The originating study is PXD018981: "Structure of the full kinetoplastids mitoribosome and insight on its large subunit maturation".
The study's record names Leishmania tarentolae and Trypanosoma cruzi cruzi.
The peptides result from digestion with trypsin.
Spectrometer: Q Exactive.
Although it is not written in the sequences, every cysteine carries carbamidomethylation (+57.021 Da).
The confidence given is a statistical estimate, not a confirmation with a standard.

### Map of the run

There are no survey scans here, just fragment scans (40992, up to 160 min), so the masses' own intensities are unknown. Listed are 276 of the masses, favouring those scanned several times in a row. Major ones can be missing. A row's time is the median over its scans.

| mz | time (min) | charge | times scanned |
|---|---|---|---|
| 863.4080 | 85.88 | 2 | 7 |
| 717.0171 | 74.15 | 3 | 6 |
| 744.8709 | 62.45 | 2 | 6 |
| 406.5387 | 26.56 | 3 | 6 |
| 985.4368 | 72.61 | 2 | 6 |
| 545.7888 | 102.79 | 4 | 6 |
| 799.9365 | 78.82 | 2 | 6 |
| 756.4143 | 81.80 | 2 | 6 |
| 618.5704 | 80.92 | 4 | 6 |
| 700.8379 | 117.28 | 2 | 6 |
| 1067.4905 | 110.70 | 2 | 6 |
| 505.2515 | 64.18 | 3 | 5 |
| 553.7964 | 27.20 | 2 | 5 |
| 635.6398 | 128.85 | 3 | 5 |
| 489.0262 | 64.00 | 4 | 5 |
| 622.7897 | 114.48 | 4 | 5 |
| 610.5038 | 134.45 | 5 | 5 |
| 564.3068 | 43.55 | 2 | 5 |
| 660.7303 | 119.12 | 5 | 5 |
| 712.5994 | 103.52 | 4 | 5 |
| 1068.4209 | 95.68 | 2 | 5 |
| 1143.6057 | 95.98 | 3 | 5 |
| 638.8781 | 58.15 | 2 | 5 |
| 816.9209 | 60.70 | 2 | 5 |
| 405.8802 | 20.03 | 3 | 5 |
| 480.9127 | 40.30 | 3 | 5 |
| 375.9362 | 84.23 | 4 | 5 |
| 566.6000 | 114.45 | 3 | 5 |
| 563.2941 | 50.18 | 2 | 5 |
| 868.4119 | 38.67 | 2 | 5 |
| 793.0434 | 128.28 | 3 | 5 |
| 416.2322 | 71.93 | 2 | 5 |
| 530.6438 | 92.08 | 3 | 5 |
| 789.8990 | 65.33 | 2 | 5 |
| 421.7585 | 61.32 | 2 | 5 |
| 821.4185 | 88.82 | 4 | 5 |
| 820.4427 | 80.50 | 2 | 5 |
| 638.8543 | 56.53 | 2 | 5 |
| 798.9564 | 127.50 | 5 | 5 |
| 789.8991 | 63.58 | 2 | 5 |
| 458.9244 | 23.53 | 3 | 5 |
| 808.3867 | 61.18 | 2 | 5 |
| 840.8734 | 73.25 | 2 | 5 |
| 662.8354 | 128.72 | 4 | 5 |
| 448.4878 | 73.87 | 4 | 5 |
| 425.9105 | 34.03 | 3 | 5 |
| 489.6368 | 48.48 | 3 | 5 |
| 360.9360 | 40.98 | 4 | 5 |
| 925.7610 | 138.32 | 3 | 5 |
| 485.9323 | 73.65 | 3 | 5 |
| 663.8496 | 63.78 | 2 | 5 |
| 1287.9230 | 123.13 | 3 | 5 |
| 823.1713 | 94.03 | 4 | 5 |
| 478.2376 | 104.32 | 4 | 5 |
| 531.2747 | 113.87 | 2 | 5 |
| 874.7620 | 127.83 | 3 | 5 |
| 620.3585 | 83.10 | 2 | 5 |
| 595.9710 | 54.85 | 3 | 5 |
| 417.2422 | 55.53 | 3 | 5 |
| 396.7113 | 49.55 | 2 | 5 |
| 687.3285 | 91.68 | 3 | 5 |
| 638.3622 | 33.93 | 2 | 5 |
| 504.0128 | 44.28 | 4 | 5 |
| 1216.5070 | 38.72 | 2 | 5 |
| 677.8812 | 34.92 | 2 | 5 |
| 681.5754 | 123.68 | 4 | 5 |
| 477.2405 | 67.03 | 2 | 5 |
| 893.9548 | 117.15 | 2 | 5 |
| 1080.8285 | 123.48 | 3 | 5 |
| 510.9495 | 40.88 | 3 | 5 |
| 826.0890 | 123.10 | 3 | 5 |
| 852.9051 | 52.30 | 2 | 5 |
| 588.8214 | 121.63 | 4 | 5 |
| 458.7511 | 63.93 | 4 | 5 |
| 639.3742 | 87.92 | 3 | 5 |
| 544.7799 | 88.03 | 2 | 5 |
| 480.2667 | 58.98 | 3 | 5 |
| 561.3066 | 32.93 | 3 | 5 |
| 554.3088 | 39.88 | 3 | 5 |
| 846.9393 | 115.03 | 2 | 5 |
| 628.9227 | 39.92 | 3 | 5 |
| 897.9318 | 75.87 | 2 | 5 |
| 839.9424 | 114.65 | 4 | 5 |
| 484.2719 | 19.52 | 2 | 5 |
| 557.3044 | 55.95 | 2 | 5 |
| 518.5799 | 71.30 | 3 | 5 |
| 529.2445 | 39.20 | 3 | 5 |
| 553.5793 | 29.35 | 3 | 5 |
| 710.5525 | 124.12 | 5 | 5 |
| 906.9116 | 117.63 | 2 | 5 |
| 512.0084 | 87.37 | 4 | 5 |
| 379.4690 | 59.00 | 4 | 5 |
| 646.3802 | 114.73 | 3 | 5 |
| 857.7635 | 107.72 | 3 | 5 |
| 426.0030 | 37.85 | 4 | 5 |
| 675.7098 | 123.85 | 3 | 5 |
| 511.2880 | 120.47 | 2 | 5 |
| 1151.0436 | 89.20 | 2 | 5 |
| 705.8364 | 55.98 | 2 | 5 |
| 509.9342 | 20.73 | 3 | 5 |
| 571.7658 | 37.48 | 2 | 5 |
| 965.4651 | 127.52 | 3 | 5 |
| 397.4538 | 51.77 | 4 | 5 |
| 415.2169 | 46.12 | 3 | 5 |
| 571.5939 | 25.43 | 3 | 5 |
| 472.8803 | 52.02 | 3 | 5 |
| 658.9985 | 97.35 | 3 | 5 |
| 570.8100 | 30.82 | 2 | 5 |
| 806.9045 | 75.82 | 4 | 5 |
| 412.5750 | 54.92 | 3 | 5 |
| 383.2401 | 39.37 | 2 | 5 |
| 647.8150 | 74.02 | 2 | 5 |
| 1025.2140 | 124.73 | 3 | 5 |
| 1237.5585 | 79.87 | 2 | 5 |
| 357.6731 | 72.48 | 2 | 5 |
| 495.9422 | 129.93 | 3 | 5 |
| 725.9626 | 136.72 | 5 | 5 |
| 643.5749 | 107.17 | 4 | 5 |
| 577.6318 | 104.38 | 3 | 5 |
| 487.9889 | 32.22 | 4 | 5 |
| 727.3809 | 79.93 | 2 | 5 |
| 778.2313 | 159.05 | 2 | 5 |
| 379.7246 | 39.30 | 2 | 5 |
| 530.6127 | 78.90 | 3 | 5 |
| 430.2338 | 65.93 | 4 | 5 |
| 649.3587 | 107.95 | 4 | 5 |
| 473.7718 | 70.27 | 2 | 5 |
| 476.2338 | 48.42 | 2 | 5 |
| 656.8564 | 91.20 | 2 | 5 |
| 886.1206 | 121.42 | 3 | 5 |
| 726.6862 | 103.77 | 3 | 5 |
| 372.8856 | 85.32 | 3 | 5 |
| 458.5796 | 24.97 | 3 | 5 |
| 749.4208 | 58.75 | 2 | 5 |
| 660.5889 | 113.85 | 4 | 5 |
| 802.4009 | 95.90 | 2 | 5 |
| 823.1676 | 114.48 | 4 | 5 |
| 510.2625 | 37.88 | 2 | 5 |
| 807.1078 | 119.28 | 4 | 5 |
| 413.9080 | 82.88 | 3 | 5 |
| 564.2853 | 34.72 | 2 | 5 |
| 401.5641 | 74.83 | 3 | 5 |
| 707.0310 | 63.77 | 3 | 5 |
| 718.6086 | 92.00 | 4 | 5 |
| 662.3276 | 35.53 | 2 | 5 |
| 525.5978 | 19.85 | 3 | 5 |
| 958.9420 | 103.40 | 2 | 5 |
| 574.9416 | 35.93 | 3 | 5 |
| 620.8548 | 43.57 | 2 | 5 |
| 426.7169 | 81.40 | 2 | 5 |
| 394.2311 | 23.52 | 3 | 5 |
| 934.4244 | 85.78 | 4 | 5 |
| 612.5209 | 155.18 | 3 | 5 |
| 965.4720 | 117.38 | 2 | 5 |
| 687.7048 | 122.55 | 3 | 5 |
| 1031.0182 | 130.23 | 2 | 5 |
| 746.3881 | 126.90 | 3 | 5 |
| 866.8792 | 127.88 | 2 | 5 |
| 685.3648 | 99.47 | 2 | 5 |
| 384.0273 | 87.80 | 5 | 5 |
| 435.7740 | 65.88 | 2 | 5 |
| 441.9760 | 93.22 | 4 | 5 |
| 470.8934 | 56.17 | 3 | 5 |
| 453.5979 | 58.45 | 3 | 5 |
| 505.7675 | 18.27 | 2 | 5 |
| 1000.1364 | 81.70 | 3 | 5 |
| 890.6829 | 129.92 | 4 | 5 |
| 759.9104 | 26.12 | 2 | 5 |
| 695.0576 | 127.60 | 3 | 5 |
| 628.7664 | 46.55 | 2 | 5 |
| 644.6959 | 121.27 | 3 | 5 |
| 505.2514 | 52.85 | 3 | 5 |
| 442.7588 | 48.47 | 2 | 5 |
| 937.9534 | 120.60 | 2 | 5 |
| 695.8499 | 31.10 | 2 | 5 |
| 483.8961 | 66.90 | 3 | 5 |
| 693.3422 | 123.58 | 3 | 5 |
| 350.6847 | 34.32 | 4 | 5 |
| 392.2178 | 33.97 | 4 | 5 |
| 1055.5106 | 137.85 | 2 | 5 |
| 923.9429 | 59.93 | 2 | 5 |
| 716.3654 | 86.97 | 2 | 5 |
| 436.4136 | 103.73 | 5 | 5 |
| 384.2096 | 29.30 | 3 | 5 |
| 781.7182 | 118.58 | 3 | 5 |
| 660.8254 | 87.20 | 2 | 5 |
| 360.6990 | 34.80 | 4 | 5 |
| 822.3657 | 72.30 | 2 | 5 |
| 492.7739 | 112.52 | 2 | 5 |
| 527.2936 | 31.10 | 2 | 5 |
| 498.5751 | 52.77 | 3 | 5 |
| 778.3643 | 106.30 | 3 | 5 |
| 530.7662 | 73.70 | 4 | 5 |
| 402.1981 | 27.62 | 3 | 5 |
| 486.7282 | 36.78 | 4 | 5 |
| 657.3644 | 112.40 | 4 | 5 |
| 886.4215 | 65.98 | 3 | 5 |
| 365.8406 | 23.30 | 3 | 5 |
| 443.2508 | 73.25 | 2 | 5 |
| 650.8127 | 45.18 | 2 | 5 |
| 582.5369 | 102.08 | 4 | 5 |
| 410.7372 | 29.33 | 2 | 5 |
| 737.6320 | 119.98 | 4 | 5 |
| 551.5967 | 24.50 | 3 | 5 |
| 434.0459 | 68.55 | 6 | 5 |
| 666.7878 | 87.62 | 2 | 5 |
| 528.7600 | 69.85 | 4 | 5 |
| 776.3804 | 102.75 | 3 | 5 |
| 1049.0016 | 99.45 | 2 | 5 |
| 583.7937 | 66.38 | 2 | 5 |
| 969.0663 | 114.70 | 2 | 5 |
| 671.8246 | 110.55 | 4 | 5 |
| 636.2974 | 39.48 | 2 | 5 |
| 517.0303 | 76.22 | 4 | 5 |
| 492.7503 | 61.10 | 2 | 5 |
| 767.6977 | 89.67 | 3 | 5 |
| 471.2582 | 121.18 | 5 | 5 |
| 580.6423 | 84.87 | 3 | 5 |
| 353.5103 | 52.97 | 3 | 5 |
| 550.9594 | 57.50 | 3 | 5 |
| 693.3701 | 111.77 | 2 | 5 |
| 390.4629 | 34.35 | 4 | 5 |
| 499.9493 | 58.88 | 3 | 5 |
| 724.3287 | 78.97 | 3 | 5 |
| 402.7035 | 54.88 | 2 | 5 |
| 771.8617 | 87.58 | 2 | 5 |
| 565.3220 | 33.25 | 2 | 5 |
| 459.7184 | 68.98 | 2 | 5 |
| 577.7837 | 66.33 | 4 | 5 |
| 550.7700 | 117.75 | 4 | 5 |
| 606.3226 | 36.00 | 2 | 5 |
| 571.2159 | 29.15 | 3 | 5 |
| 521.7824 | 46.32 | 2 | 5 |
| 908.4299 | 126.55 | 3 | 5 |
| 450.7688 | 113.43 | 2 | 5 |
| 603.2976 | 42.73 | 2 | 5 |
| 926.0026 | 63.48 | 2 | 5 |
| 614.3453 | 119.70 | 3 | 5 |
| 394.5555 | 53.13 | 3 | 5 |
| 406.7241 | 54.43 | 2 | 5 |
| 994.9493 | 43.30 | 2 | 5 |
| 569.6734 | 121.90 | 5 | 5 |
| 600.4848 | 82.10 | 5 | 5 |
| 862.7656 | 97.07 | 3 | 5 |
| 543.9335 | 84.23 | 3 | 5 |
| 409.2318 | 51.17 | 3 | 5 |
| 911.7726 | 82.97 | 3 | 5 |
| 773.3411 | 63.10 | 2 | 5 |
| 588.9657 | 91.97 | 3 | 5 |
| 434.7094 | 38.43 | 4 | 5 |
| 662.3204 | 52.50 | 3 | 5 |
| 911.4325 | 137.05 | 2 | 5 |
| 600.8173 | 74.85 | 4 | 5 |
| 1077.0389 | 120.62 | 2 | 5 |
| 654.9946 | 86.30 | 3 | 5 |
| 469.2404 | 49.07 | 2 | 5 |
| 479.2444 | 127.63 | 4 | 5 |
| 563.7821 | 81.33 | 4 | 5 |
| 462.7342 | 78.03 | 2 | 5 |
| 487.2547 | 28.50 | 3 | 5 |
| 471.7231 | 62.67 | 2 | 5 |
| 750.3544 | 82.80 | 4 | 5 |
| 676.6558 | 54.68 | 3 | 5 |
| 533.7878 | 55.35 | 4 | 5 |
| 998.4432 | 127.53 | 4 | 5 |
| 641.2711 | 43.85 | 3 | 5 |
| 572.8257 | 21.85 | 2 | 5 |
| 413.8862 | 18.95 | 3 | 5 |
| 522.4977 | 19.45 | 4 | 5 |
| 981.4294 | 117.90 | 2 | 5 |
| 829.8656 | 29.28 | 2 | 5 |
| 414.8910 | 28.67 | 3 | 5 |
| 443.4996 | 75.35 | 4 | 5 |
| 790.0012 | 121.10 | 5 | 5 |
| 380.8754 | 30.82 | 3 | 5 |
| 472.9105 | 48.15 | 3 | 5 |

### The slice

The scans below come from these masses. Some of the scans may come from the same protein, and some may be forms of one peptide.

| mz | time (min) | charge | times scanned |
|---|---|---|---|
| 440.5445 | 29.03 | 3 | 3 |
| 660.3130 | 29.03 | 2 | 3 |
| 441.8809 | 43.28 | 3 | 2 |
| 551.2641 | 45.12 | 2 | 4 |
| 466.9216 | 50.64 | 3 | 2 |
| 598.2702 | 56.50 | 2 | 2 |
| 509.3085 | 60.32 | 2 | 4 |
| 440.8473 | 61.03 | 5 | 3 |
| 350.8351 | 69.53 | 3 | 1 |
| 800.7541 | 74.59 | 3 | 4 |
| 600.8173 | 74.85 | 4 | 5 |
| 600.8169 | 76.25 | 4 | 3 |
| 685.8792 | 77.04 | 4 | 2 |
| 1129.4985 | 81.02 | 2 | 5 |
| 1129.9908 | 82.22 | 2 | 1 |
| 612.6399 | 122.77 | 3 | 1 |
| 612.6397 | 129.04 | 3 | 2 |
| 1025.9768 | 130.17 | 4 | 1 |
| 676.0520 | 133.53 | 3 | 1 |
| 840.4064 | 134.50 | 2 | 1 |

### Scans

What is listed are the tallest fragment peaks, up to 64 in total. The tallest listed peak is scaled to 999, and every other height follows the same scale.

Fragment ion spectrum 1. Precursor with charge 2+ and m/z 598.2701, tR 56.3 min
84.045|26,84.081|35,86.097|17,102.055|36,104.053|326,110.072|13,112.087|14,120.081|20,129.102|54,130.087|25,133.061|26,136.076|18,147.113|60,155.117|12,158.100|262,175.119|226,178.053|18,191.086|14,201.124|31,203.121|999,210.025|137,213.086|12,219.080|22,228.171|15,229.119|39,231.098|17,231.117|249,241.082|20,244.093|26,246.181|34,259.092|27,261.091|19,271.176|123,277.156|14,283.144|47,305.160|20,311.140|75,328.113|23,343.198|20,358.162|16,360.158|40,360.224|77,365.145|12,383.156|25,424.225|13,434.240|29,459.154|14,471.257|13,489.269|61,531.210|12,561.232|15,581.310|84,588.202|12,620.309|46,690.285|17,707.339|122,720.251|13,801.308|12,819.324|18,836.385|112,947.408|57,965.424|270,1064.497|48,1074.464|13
Peaks accounted for:
- y1 +K, 147.11
- y2 +V, 246.18
- y3 +N, 360.22
- y4 +E, 489.27
- y5 +M, 620.31
- y6 +S, 707.34
- y7 +E, 836.39
- y8 +E, 965.42
- y9 +V, 1064.50
- b2 +MV, 231.12
- b3 +E, 360.16
- y1-H2O, 129.10
- y1-NH3, 130.09
- y2-H2O, 228.17
- y3-NH3, 343.20
- y4-H2O, 471.26
- y8-H2O, 947.41
- a2, 203.12
- SM-CO internal, 191.09
- VE-CO internal, 201.12
- SM internal, 219.08
- VE internal, 229.12
- EE-CO internal, 231.10
- EE-H2O internal, 241.08
- EN internal, 244.09
- EE internal, 259.09
- ME internal, 261.09
- VEE internal, 358.16
- imm(E-H2O), 84.05
- imm(K-NH3), 84.08
- imm(E), 102.06
- imm(M), 104.05
Peptide call: MVEESMENVK (0.99)

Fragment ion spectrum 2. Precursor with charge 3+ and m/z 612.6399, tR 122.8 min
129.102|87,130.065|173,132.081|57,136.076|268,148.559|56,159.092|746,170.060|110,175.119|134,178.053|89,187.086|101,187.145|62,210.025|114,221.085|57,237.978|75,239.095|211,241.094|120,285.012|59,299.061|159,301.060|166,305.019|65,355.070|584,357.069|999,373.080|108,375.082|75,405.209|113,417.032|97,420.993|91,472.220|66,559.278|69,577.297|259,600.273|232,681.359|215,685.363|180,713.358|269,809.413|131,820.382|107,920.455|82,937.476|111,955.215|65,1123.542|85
Peaks accounted for:
- y1 +R, 175.12
- y3 +TE, 405.21
- y5 +YI, 681.36
- y6 +Q, 809.41
- y7 +Q, 937.48
- b4, 472.22
- b5 +Q, 600.27
- b6 +L, 713.36
- y7-NH3, 920.46
- a6, 685.36
- imm(Y), 136.08
- imm(W), 159.09
Peptide call: RDAEQLWQQYITER (0.99)

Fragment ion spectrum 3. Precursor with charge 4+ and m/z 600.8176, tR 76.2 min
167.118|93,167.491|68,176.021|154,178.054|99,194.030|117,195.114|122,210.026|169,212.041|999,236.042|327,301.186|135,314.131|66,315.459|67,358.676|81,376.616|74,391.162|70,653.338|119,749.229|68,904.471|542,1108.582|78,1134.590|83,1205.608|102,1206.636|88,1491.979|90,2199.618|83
Peaks accounted for:
- y11, 1108.58
- y12 +P, 1205.61
- b5, 653.34
- b8 +PPG, 904.47
Peptide call: GIYRYPPGPPPPPGAHNPTSTVK (0.60) or anything else (0.40)

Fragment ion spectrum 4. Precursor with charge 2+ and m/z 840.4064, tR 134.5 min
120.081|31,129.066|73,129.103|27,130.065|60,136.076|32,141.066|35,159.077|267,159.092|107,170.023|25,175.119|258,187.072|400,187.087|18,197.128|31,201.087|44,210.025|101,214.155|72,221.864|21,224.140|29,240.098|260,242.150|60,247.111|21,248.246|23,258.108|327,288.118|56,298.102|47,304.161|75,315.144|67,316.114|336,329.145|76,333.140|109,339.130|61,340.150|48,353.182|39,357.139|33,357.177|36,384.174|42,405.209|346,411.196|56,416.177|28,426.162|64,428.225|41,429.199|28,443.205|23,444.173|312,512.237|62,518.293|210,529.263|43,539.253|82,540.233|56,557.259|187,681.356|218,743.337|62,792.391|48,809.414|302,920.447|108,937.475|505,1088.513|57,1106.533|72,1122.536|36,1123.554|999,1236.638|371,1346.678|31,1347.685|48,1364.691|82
Relative to scan 2, this peptide measures about 156.10 Da lighter. The peaks in common include that scan's y1, y3, y5, y6 and y7. Moved by the same mass: scan 2's b4 to 316.11 (b3 here), b5 to 444.17 (b4 here), b6 to 557.26 (b5 here).
Peaks accounted for:
- y1 +R, 175.12
- y2 +E, 304.16
- y3 +T, 405.21
- y4 +I, 518.29
- y5 +Y, 681.36
- y6 +Q, 809.41
- y7 +Q, 937.48
- y8 +W, 1123.55
- y9 +L, 1236.64
- y10 +Q, 1364.69
- b2 +DA, 187.07
- b3 +E, 316.11
- b4 +Q, 444.17
- b5 +L, 557.26
- b6 +W, 743.34
- y6-NH3, 792.39
- y7-NH3, 920.45
- y8-NH3, 1106.53
- y10-H2O, 1346.68
- b3-H2O, 298.10
- b4-H2O, 426.16
- b5-NH3, 540.23
- a2, 159.08
- a3, 288.12
- a4, 416.18
- a5, 529.26
- AE internal, 201.09
- QL-CO internal, 214.16
- EQ-H2O internal, 240.10
- QL internal, 242.15
- EQ internal, 258.11
- WQ internal, 315.14
- AEQ internal, 329.15
- WQQ internal, 443.21
- imm(Y), 136.08
- imm(W), 159.09
- y10-H2O 13C, 1347.69
Peptide call: DAEQLWQQYITER (0.99)

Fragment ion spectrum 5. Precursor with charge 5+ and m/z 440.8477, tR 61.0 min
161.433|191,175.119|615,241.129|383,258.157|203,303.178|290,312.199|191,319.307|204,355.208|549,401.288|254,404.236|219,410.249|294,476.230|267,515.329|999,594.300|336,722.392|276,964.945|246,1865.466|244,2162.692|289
Peaks accounted for:
- y1 +R, 175.12
- y2 +Q, 303.18
- y4 +YQ, 594.30
- y5 +K, 722.39
- b2 +TR, 258.16
- b3 +P, 355.21
- b2-NH3, 241.13
Peptide call: TRPPPPRSPLEHIKYQQR (0.90)

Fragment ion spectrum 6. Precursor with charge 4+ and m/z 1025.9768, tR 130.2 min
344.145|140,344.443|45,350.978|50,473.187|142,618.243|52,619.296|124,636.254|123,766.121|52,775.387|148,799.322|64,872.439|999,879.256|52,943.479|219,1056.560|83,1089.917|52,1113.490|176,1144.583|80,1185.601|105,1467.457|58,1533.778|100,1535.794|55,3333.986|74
Peaks accounted for:
- y5, 619.30
- y7 +GV, 775.39
- y8 +P, 872.44
- y9 +A, 943.48
- y10 +L, 1056.56
- y11 +E, 1185.60
- b3 +DVE, 344.15
- b4 +E, 473.19
- b5 +Y, 636.25
- b6 +Y, 799.32
- b8 +KW, 1113.49
- b5-H2O, 618.24
Peptide call: DVEEYYKWPGSSTGGAESASVYDHTVVELAPGVYSGHR isolated at M+1 (0.90)

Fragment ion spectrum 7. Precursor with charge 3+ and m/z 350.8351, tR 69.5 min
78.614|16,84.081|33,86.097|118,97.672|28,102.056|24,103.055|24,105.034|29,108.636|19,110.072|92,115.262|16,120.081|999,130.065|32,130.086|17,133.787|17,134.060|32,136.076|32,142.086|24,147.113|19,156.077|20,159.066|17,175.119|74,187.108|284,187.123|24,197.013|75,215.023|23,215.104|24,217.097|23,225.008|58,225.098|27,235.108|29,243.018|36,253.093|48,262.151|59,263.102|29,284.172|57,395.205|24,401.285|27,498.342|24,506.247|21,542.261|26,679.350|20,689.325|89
Peaks accounted for:
- y1 +K, 147.11
- y2 +H, 284.17
- y4 +EE, 542.26
- y5 +F, 689.33
- b2 +FD, 263.10
- y1-NH3, 130.09
- y3-H2O, 395.21
- a2, 235.11
- DV-CO internal, 187.11
- DV internal, 215.10
- imm(K-NH3), 84.08
- imm(E), 102.06
- imm(H), 110.07
- imm(F), 120.08
Peptide call: FDVFEEHK (0.98)

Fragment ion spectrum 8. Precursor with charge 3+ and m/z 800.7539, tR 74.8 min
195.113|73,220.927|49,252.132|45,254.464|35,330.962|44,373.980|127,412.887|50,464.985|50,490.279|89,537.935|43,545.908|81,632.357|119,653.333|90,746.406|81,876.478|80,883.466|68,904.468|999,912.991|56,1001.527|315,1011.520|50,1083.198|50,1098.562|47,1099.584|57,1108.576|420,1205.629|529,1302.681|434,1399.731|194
Peaks accounted for:
- y6, 632.36
- y7 +N, 746.41
- y8 +H, 883.47
- y10 +GA, 1011.52
- y11 +P, 1108.58
- y12 +P, 1205.63
- y13 +P, 1302.68
- y14 +P, 1399.73
- b4, 490.28
- b5 +Y, 653.33
- b8 +PPG, 904.47
- b9 +P, 1001.53
- b10 +P, 1098.56
- a8, 876.48
- PP internal, 195.11
- PPG internal, 252.13
Peptide call: GIYRYPPGPPPPPGAHNPTSTVK (0.99)

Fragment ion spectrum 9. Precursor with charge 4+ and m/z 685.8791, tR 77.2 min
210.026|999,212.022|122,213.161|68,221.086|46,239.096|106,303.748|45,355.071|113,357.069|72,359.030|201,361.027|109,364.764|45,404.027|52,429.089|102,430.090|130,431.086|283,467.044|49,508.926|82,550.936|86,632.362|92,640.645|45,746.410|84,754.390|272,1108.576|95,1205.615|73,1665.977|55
Compared with scan 8, this peptide measures about 340.25 Da heavier. Shared peaks include that scan's y6, y7, y11 and y12.
Peaks accounted for:
- y6, 632.36
- y7 +N, 746.41
- y11, 1108.58
- y12 +P, 1205.62
- b2 +LV, 213.16
Peptide call: LVKGIYRYPPGPPPPPGAHNPTSTVK (0.60) or anything else (0.40)

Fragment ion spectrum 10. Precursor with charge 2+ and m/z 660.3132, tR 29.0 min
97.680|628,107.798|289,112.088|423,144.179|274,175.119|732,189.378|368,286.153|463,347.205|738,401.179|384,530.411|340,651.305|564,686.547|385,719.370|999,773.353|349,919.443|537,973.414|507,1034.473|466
Peaks accounted for:
- y1 +R, 175.12
- y3 +AT, 347.21
- y7, 719.37
- y9 +AE, 919.44
- y10 +D, 1034.47
- b2 +ER, 286.15
- b3 +D, 401.18
- b7, 773.35
- b9 +AE, 973.41
- parent-H2O(2+), 651.31
- imm(R-NH3), 112.09
Peptide call: ERDAEATAEATR (0.99)

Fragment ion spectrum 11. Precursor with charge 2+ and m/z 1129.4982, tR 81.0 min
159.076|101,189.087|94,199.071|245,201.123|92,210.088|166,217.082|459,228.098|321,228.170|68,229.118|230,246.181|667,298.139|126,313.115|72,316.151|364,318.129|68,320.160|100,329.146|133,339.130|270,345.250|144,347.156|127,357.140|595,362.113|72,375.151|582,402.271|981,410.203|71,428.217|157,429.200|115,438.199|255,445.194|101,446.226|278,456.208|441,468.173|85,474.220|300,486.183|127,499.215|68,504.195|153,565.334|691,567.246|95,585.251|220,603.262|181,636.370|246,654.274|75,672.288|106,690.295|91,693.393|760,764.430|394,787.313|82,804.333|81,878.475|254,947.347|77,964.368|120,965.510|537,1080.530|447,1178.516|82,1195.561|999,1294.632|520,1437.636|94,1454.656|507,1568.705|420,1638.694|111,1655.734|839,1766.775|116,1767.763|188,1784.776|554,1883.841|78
Peaks accounted for:
- y2 +VK, 246.18
- y3 +V, 345.25
- y4 +G, 402.27
- y5 +Y, 565.33
- y6 +A, 636.37
- y7 +G, 693.39
- y8 +A, 764.43
- y9 +N, 878.48
- y10 +S, 965.51
- y11 +D, 1080.53
- y12 +D, 1195.56
- y13 +V, 1294.63
- y14 +C, 1454.66
- y15 +N, 1568.71
- y16 +S, 1655.73
- y17 +E, 1784.78
- y18 +V, 1883.84
- b2 +GT, 159.08
- b4 +SE, 375.15
- b5 +V, 474.22
- b6 +E, 603.26
- b7 +S, 690.30
- b8 +N, 804.33
- b9 +C, 964.37
- y2-H2O, 228.17
- y14-NH3, 1437.64
- y16-NH3, 1638.69
- y17-H2O, 1766.78
- y17-NH3, 1767.76
- b3-H2O, 228.10
- b4-H2O, 357.14
- b5-H2O, 456.21
- b6-H2O, 585.25
- b7-H2O, 672.29
- b8-NH3, 787.31
- b9-NH3, 947.35
- a4, 347.16
- a5, 446.23
- TS internal, 189.09
- SE-H2O internal, 199.07
- EV-CO internal, 201.12
- SE internal, 217.08
- EV internal, 229.12
- SEV-H2O internal, 298.14
- SEV internal, 316.15
- TSE internal, 318.13
- YGV internal, 320.16
- SNC internal, 362.11
- SEVE internal, 445.19
Peptide call: GTSEVESNCVDDSNAGAYGVVK (0.99)

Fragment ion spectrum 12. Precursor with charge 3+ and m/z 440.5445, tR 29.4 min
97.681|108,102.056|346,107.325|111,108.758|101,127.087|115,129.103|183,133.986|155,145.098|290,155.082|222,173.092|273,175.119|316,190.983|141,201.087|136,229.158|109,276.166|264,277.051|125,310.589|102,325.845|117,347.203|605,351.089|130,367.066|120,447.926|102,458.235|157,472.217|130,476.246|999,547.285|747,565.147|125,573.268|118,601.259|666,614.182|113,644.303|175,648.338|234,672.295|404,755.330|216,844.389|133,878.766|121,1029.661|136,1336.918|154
Peaks accounted for:
- y1 +R, 175.12
- y2 +T, 276.17
- y3 +A, 347.20
- y4 +E, 476.25
- y5 +A, 547.29
- y6 +T, 648.34
- b4, 472.22
- b5 +E, 601.26
- b6 +A, 672.30
- b8 +TA, 844.39
- b11(2+) +EAT, 573.27
- y4-H2O, 458.24
- b7-H2O, 755.33
- a1, 102.06
- a6, 644.30
- AT-CO internal, 145.10
- AT-H2O internal, 155.08
- AT internal, 173.09
- AE internal, 201.09
Peptide call: ERDAEATAEATR (0.99)

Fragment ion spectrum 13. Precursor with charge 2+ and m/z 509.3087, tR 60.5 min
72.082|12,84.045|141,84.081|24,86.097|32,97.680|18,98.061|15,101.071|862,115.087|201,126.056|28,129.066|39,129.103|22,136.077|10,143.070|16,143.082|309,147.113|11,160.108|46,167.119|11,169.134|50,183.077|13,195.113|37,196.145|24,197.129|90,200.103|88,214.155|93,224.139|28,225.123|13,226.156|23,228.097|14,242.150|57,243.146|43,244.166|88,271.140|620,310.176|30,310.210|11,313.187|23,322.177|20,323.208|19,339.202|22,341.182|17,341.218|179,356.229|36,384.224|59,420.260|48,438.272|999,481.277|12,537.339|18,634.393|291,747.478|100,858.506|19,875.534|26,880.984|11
Peaks accounted for:
- y1 +K, 147.11
- y2 +P, 244.17
- y3 +P, 341.22
- y4 +P, 438.27
- y5 +V, 537.34
- y6 +P, 634.39
- y7 +L, 747.48
- y8 +Q, 875.53
- b2 +AA, 143.08
- b3 +Q, 271.14
- b4 +L, 384.22
- b5 +P, 481.28
- y1-H2O, 129.10
- y2-H2O, 226.16
- y3-H2O, 323.21
- y4-H2O, 420.26
- y8-NH3, 858.51
- a2, 115.09
- a3, 243.15
- a4, 356.23
- PP-CO internal, 167.12
- PV-CO internal, 169.13
- PP internal, 195.11
- PV internal, 197.13
- AQ internal, 200.10
- QL-CO internal, 214.16
- QL internal, 242.15
- AQL internal, 313.19
- QLP internal, 339.20
- imm(V), 72.08
- imm(Q-NH3), 84.05
- imm(K-NH3), 84.08
- imm(L/I), 86.10
- imm(Q), 101.07
Peptide call: AAQLPVPPPK (0.99)

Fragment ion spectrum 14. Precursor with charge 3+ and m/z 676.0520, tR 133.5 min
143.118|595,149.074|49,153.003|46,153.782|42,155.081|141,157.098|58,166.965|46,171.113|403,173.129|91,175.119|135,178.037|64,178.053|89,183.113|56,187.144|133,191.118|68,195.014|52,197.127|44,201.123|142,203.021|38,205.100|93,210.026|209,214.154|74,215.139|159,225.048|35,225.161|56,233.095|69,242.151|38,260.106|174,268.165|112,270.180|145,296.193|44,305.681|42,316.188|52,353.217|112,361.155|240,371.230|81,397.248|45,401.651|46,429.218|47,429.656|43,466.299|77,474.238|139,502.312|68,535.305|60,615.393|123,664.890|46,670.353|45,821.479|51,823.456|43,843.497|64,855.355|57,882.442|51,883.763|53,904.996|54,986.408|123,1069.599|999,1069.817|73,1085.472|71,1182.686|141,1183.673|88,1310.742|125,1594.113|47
Peaks accounted for:
- y1 +R, 175.12
- y4 +AQK, 502.31
- y5 +L, 615.39
- y7 +EV, 843.50
- y9 +PE, 1069.60
- y9(2+), 535.31
- y10 +L, 1182.69
- y11 +Q, 1310.74
- b2 +GI, 171.11
- b3 +V, 270.18
- b4 +T, 371.23
- b4-H2O, 353.22
- b5-H2O, 466.30
- a2, 143.12
- VT-CO internal, 173.13
- VT-H2O internal, 183.11
- TL-CO internal, 187.14
- TL-H2O internal, 197.13
- VT internal, 201.12
- TM-CO internal, 205.10
- QL-CO internal, 214.15
- TL internal, 215.14
- TM internal, 233.10
- QL internal, 242.15
- MQ internal, 260.11
- TLT internal, 316.19
- TMQ internal, 361.16
- LTMQ internal, 474.24
Peptide call: GIVTLTMQLPEEVLAQKR (0.99)

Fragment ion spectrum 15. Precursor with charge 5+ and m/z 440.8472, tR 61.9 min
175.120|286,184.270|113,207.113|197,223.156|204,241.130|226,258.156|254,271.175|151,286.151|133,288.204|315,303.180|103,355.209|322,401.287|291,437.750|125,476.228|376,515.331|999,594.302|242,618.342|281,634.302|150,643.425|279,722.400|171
The same precursor as scan 5. The peaks in common include that scan's b2, b3, y1, y2, y4 and y5.
Peaks accounted for:
- y1 +R, 175.12
- y2 +Q, 303.18
- y4 +YQ, 594.30
- y5 +K, 722.40
- b2 +TR, 258.16
- b3 +P, 355.21
- y2-NH3, 286.15
- b2-NH3, 241.13
Peptide call: TRPPPPRSPLEHIKYQQR (0.90)
Another precursor seems to contribute: GRFDTTKNILR (3+), giving y2 288.20, y3 401.29, b4 476.23, y4 515.33, y5 643.43

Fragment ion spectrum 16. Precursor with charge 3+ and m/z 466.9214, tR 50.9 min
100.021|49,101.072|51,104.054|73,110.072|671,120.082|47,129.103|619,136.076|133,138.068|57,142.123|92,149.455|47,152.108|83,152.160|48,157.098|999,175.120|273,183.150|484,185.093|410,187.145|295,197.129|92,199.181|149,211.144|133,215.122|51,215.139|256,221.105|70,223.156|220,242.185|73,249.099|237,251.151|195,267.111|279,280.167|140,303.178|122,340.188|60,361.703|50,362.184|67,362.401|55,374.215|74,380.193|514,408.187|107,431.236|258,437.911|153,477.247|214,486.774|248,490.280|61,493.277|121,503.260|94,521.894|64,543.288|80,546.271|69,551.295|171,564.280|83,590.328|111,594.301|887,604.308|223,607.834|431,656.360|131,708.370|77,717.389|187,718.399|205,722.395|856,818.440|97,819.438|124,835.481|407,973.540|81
Relative to scan 15, this peptide measures about 801.46 Da lighter. The peaks in common include that scan's y1, y2, y4 and y5.
Peaks accounted for:
- y1 +R, 175.12
- y2 +Q, 303.18
- y3 +Q, 431.24
- y4 +Y, 594.30
- y5 +K, 722.40
- y5(2+), 361.70
- y6 +I, 835.48
- y7(2+) +H, 486.77
- y8(2+) +E, 551.30
- y9(2+) +L, 607.83
- y10(2+) +P, 656.36
- y10(3+), 437.91
- b2 +SP, 185.09
- b5 +LEH, 564.28
- b3-H2O, 280.17
- b5-H2O, 546.27
- b10-NH3(2+), 604.31
- a2, 157.10
- PL-CO internal, 183.15
- PL internal, 211.14
- HI-CO internal, 223.16
- IK internal, 242.19
- EH-H2O internal, 249.10
- HI internal, 251.15
- EH internal, 267.11
- PLE internal, 340.19
- LEH-H2O internal, 362.18
- LEH internal, 380.19
- PLEH internal, 477.25
- LEHI internal, 493.28
- PLEHI internal, 590.33
- imm(Q), 101.07
- imm(H), 110.07
- imm(Y), 136.08
Peptide call: SPLEHIKYQQR (0.99)

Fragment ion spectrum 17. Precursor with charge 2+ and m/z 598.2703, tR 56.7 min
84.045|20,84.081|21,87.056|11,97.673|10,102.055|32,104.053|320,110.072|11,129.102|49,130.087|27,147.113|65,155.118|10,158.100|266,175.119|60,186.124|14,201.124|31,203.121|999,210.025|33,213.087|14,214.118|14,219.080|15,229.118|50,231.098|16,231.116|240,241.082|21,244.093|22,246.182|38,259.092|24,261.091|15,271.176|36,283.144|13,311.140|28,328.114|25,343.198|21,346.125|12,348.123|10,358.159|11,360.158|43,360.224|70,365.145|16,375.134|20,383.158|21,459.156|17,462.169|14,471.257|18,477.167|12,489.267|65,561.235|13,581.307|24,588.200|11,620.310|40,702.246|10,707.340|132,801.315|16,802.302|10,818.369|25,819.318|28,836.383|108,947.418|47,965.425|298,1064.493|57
The same precursor as scan 1 and at about the same time. Recurring here: scan 1's y2, y3, y4, y5, y6, y7, y8 and y9.
Peaks accounted for:
- y1 +K, 147.11
- y2 +V, 246.18
- y3 +N, 360.22
- y4 +E, 489.27
- y5 +M, 620.31
- y6 +S, 707.34
- y7 +E, 836.38
- y8 +E, 965.43
- y9 +V, 1064.49
- b2 +MV, 231.12
- b3 +E, 360.16
- y1-H2O, 129.10
- y1-NH3, 130.09
- y3-NH3, 343.20
- y4-H2O, 471.26
- y7-H2O, 818.37
- y8-H2O, 947.42
- a2, 203.12
- NV-CO internal, 186.12
- VE-CO internal, 201.12
- NV internal, 214.12
- SM internal, 219.08
- VE internal, 229.12
- EE-CO internal, 231.10
- EE-H2O internal, 241.08
- EN internal, 244.09
- EE internal, 259.09
- ME internal, 261.09
- EES-H2O internal, 328.11
- EES internal, 346.13
- ESM internal, 348.12
- VEE internal, 358.16
- MEN internal, 375.13
- SMEN internal, 462.17
- EESM internal, 477.17
- imm(E-H2O), 84.05
- imm(K-NH3), 84.08
- imm(N), 87.06
- imm(E), 102.06
- imm(M), 104.05
Peptide call: MVEESMENVK (0.99)

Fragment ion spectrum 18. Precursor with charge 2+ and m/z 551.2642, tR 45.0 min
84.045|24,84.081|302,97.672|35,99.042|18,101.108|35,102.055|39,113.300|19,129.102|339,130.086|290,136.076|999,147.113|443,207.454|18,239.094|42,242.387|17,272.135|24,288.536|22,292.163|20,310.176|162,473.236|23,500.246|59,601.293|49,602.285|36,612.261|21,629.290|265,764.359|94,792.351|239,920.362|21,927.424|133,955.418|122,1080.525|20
Peaks accounted for:
- y1 +K, 147.11
- y2 +Y, 310.18
- y3 +Y, 473.24
- y4 +E, 602.29
- b2 +RD, 272.14
- b4 +VE, 500.25
- b5 +E, 629.29
- b6 +Y, 792.35
- b7 +Y, 955.42
- y1-H2O, 129.10
- y1-NH3, 130.09
- y2-H2O, 292.16
- b5-NH3, 612.26
- a5, 601.29
- a6, 764.36
- a7, 927.42
- imm(E-H2O), 84.05
- imm(K-NH3), 84.08
- imm(K), 101.11
- imm(E), 102.06
- imm(Y), 136.08
Peptide call: RDVEEYYK (0.99)

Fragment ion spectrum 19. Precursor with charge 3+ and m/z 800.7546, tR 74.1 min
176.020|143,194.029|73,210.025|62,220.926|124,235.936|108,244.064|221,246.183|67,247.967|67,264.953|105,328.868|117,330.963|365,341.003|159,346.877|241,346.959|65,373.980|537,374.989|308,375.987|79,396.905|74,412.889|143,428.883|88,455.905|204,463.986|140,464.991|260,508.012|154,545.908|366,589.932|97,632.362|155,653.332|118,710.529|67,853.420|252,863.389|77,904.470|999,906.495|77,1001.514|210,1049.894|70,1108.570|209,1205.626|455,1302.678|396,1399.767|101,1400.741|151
The same precursor as scan 8. The peaks in common include scan 8's b5, b8, b9, y6, y11, y12 and y13.
Peaks accounted for:
- y2 +VK, 246.18
- y6, 632.36
- y11, 1108.57
- y12 +P, 1205.63
- y13 +P, 1302.68
- b5, 653.33
- b8 +PPG, 904.47
- b9 +P, 1001.51
Peptide call: GIYRYPPGPPPPPGAHNPTSTVK (0.90)

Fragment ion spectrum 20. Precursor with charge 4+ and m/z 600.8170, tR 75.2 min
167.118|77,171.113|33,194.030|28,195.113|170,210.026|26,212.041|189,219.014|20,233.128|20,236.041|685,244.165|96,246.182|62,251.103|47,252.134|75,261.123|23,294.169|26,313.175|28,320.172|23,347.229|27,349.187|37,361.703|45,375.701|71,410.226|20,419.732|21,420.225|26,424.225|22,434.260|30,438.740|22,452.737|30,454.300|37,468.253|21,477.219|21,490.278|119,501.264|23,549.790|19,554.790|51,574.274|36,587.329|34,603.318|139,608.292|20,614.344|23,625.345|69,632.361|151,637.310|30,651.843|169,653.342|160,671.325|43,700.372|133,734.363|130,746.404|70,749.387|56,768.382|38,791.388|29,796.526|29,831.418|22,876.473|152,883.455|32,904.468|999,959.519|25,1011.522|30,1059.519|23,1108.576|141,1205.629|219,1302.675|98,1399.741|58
The same neutral mass as scan 8, in a different charge state and at about the same time. Recurring here: that scan's y6, y7, y8, y10, y11, y12, y13 and y14.
Peaks accounted for:
- y2 +VK, 246.18
- y3 +T, 347.23
- y4 +S, 434.26
- y6 +PT, 632.36
- y7 +N, 746.40
- y8 +H, 883.46
- y10 +GA, 1011.52
- y11 +P, 1108.58
- y11(2+), 554.79
- y12 +P, 1205.63
- y12(2+), 603.32
- y13 +P, 1302.68
- y13(2+), 651.84
- y14 +P, 1399.74
- y14(2+), 700.37
- b2 +GI, 171.11
- b4 +YR, 490.28
- b5 +Y, 653.34
- b6(2+) +P, 375.70
- b7(2+) +P, 424.23
- b8 +G, 904.47
- b8(2+), 452.74
- b9(2+) +P, 501.26
- b10(2+) +P, 549.79
- a5, 625.35
- a8, 876.47
- PP-CO internal, 167.12
- PP internal, 195.11
- YP-CO internal, 233.13
- PPG internal, 252.13
- YP internal, 261.12
- YR internal, 320.17
- PPGP internal, 349.19
- PPPGA internal, 420.23
- PGAHN internal, 477.22
- PPGAHN internal, 574.27
Peptide call: GIYRYPPGPPPPPGAHNPTSTVK (0.99)

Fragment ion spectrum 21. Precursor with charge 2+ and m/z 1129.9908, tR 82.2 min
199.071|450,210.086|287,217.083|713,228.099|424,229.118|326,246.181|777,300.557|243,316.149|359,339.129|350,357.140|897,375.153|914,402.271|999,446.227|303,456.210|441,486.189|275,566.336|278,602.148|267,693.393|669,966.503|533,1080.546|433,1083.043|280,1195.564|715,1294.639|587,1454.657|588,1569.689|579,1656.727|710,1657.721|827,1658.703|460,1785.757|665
Compared with scan 11, the neutral mass is about 0.99 Da heavier. Recurring here: that scan's b4, y2, y4, y7, y11, y12, y13 and y14. Shifted by that mass: scan 11's y15 to 1569.69, y16 to 1656.73, y17 to 1785.76.
Peaks accounted for:
- y2 +VK, 246.18
- y4 +GV, 402.27
- y7 +GAY, 693.39
- y11, 1080.55
- y12 +D, 1195.56
- y13 +V, 1294.64
- y14 +C, 1454.66
- y15 +N(+0.98), 1569.69
- y16 +S, 1656.73
- y17 +E, 1785.76
- b4, 375.15
- b3-H2O, 228.10
- b4-H2O, 357.14
- b5-H2O, 456.21
- SE-H2O internal, 199.07
- SE internal, 217.08
- EV internal, 229.12
- SEV internal, 316.15
- y16 13C, 1657.72
Peptide call: GTSEVESN(+0.98)CVDDSNAGAYGVVK (0.99)

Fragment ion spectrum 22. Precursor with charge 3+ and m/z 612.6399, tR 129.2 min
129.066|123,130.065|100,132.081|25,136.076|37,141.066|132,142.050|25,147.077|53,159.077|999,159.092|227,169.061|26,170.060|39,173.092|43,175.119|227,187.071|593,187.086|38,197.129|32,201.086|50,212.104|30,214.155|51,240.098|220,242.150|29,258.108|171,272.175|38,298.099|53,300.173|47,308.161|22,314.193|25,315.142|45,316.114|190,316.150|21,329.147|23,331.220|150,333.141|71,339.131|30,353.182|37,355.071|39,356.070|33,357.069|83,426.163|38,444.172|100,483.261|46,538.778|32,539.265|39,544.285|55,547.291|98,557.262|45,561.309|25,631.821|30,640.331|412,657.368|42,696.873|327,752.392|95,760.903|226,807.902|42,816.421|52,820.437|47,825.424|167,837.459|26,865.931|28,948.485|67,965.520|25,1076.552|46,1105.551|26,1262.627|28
Compared with scan 4, the neutral mass is about 156.10 Da heavier. Recurring here: that scan's b2, b3, b4, b5 and y1. Shifted by that mass: that scan's y3 to 561.31 (y4 here), y5 to 837.46 (y6 here), y6 to 965.52 (y7 here).
Peaks accounted for:
- y1 +R, 175.12
- y2 +R, 331.22
- y4 +TE, 561.31
- y6 +YI, 837.46
- y7 +Q, 965.52
- y7(2+), 483.26
- y8(2+) +Q, 547.29
- y9(2+) +W, 640.33
- y10(2+) +L, 696.87
- y11(2+) +Q, 760.90
- y12(2+) +E, 825.42
- b2 +DA, 187.07
- b3 +E, 316.11
- b4 +Q, 444.17
- b5 +L, 557.26
- y2-NH3, 314.19
- y4-NH3, 544.29
- y5-NH3, 657.37
- y6-NH3, 820.44
- y7-NH3, 948.49
- y8-NH3, 1076.55
- y8-NH3(2+), 538.78
- y9-NH3, 1262.63
- y9-NH3(2+), 631.82
- y11-NH3(2+), 752.39
- y12-H2O(2+), 816.42
- b2-H2O, 169.06
- b4-H2O, 426.16
- a2, 159.08
- AE-CO internal, 173.09
- AE internal, 201.09
- QL-CO internal, 214.16
- EQ-H2O internal, 240.10
- QL internal, 242.15
- EQ internal, 258.11
- LW-CO internal, 272.18
- LW internal, 300.17
- AEQ internal, 329.15
- imm(Y), 136.08
- imm(W), 159.09
Peptide call: DAEQLWQQYITERR (0.99)

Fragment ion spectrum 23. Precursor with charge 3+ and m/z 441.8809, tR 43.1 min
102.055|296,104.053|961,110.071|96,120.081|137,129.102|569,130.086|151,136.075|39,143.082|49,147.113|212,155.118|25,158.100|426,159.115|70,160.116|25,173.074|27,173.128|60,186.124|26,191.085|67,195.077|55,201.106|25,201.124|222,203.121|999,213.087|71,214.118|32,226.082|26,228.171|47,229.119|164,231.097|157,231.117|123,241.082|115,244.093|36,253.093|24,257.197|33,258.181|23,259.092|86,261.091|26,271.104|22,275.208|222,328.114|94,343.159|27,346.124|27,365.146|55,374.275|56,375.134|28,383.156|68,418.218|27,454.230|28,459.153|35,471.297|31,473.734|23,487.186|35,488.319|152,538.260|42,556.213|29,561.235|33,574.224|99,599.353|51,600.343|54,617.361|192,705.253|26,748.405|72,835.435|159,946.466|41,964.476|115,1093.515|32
Compared with scan 17, this peptide measures about 128.09 Da heavier. Recurring here: scan 17's b2 and y1. Moved by the same mass: that scan's y2 to 374.28 (y3 here), y3 to 488.32 (y4 here), y4 to 617.36 (y5 here), y5 to 748.41 (y6 here), y6 to 835.44 (y7 here).
Peaks accounted for:
- y1 +K, 147.11
- y2 +K, 275.21
- y3 +V, 374.28
- y4 +N, 488.32
- y5 +E, 617.36
- y6 +M, 748.41
- y7 +S, 835.44
- y7(2+), 418.22
- y8 +E, 964.48
- y9 +E, 1093.52
- b2 +MV, 231.12
- y1-H2O, 129.10
- y1-NH3, 130.09
- y2-H2O, 257.20
- y2-NH3, 258.18
- y4-NH3, 471.30
- y5-H2O, 599.35
- y5-NH3, 600.34
- y8-H2O, 946.47
- y8-H2O(2+), 473.73
- y9-H2O(2+), 538.26
- a2, 203.12
- NV-CO internal, 186.12
- VE-CO internal, 201.12
- NV internal, 214.12
- EN-H2O internal, 226.08
- VK internal, 228.17
- VE internal, 229.12
- EE-CO internal, 231.10
- EE-H2O internal, 241.08
- EN internal, 244.09
- EE internal, 259.09
- ME internal, 261.09
- EES-H2O internal, 328.11
- ENV internal, 343.16
- EES internal, 346.12
- MEN internal, 375.13
- imm(E), 102.06
- imm(M), 104.05
Peptide call: MVEESMENVKK (0.99)

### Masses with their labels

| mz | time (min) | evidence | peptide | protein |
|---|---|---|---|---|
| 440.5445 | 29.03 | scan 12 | ERDAEATAEATR | Large ribosomal subunit protein uL29m (A0A640K7U3) |
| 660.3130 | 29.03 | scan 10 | ERDAEATAEATR | Large ribosomal subunit protein uL29m (A0A640K7U3) |
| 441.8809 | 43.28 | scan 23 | MVEESMENVKK | Large ribosomal subunit protein uL29m (A0A640K7U3) |
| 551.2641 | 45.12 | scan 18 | RDVEEYYK | Large ribosomal subunit protein uL29m (A0A640K7U3) |
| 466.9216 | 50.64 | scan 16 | SPLEHIKYQQR | Large ribosomal subunit protein uL29m (A0A640K7U3) |
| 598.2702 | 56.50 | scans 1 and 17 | MVEESMENVK | Large ribosomal subunit protein uL29m (A0A640K7U3) |
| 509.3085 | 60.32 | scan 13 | AAQLPVPPPK | Large ribosomal subunit protein uL29m (A0A640K7U3) |
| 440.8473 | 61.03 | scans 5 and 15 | TRPPPPRSPLEHIKYQQR | Large ribosomal subunit protein uL29m (A0A640K7U3) |
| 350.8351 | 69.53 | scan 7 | FDVFEEHK | Large ribosomal subunit protein uL29m (A0A640K7U3) |
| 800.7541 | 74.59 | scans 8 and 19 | GIYRYPPGPPPPPGAHNPTSTVK | Large ribosomal subunit protein uL29m (A0A640K7U3) |
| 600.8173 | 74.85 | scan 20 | GIYRYPPGPPPPPGAHNPTSTVK | Large ribosomal subunit protein uL29m (A0A640K7U3) |
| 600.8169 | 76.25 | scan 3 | GIYRYPPGPPPPPGAHNPTSTVK (uncertain) | Large ribosomal subunit protein uL29m (A0A640K7U3), if the peptide is right |
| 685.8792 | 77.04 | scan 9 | LVKGIYRYPPGPPPPPGAHNPTSTVK (uncertain) | Large ribosomal subunit protein uL29m (A0A640K7U3), if the peptide is right |
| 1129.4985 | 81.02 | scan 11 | GTSEVESNCVDDSNAGAYGVVK | Large ribosomal subunit protein uL29m (A0A640K7U3) |
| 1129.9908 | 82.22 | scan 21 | GTSEVESN(+0.98)CVDDSNAGAYGVVK | Large ribosomal subunit protein uL29m (A0A640K7U3) |
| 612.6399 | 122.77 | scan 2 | RDAEQLWQQYITER | Large ribosomal subunit protein uL29m (A0A640K7U3) |
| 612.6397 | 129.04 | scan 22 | DAEQLWQQYITERR | Large ribosomal subunit protein uL29m (A0A640K7U3) |
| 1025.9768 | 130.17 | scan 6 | DVEEYYKWPGSSTGGAESASVYDHTVVELAPGVYSGHR isolated at M+1 | Large ribosomal subunit protein uL29m (A0A640K7U3) |
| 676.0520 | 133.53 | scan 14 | GIVTLTMQLPEEVLAQKR | Large ribosomal subunit protein uL29m (A0A640K7U3) |
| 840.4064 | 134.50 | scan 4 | DAEQLWQQYITER | Large ribosomal subunit protein uL29m (A0A640K7U3) |

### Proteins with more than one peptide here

- Scans 1, 2, 4, 5, 6, 7, 8, 10, 11, 12, 13, 14, 15, 16, 17, 18, 19, 20, 21, 22 and 23: 15 peptides of Large ribosomal subunit protein uL29m (LtaPh_0402500, A0A640K7U3). These scans cover residues 86-96, 100-111, 120-142 and 161-288 of its 480 residues. Scans 3 and 9 may belong here too.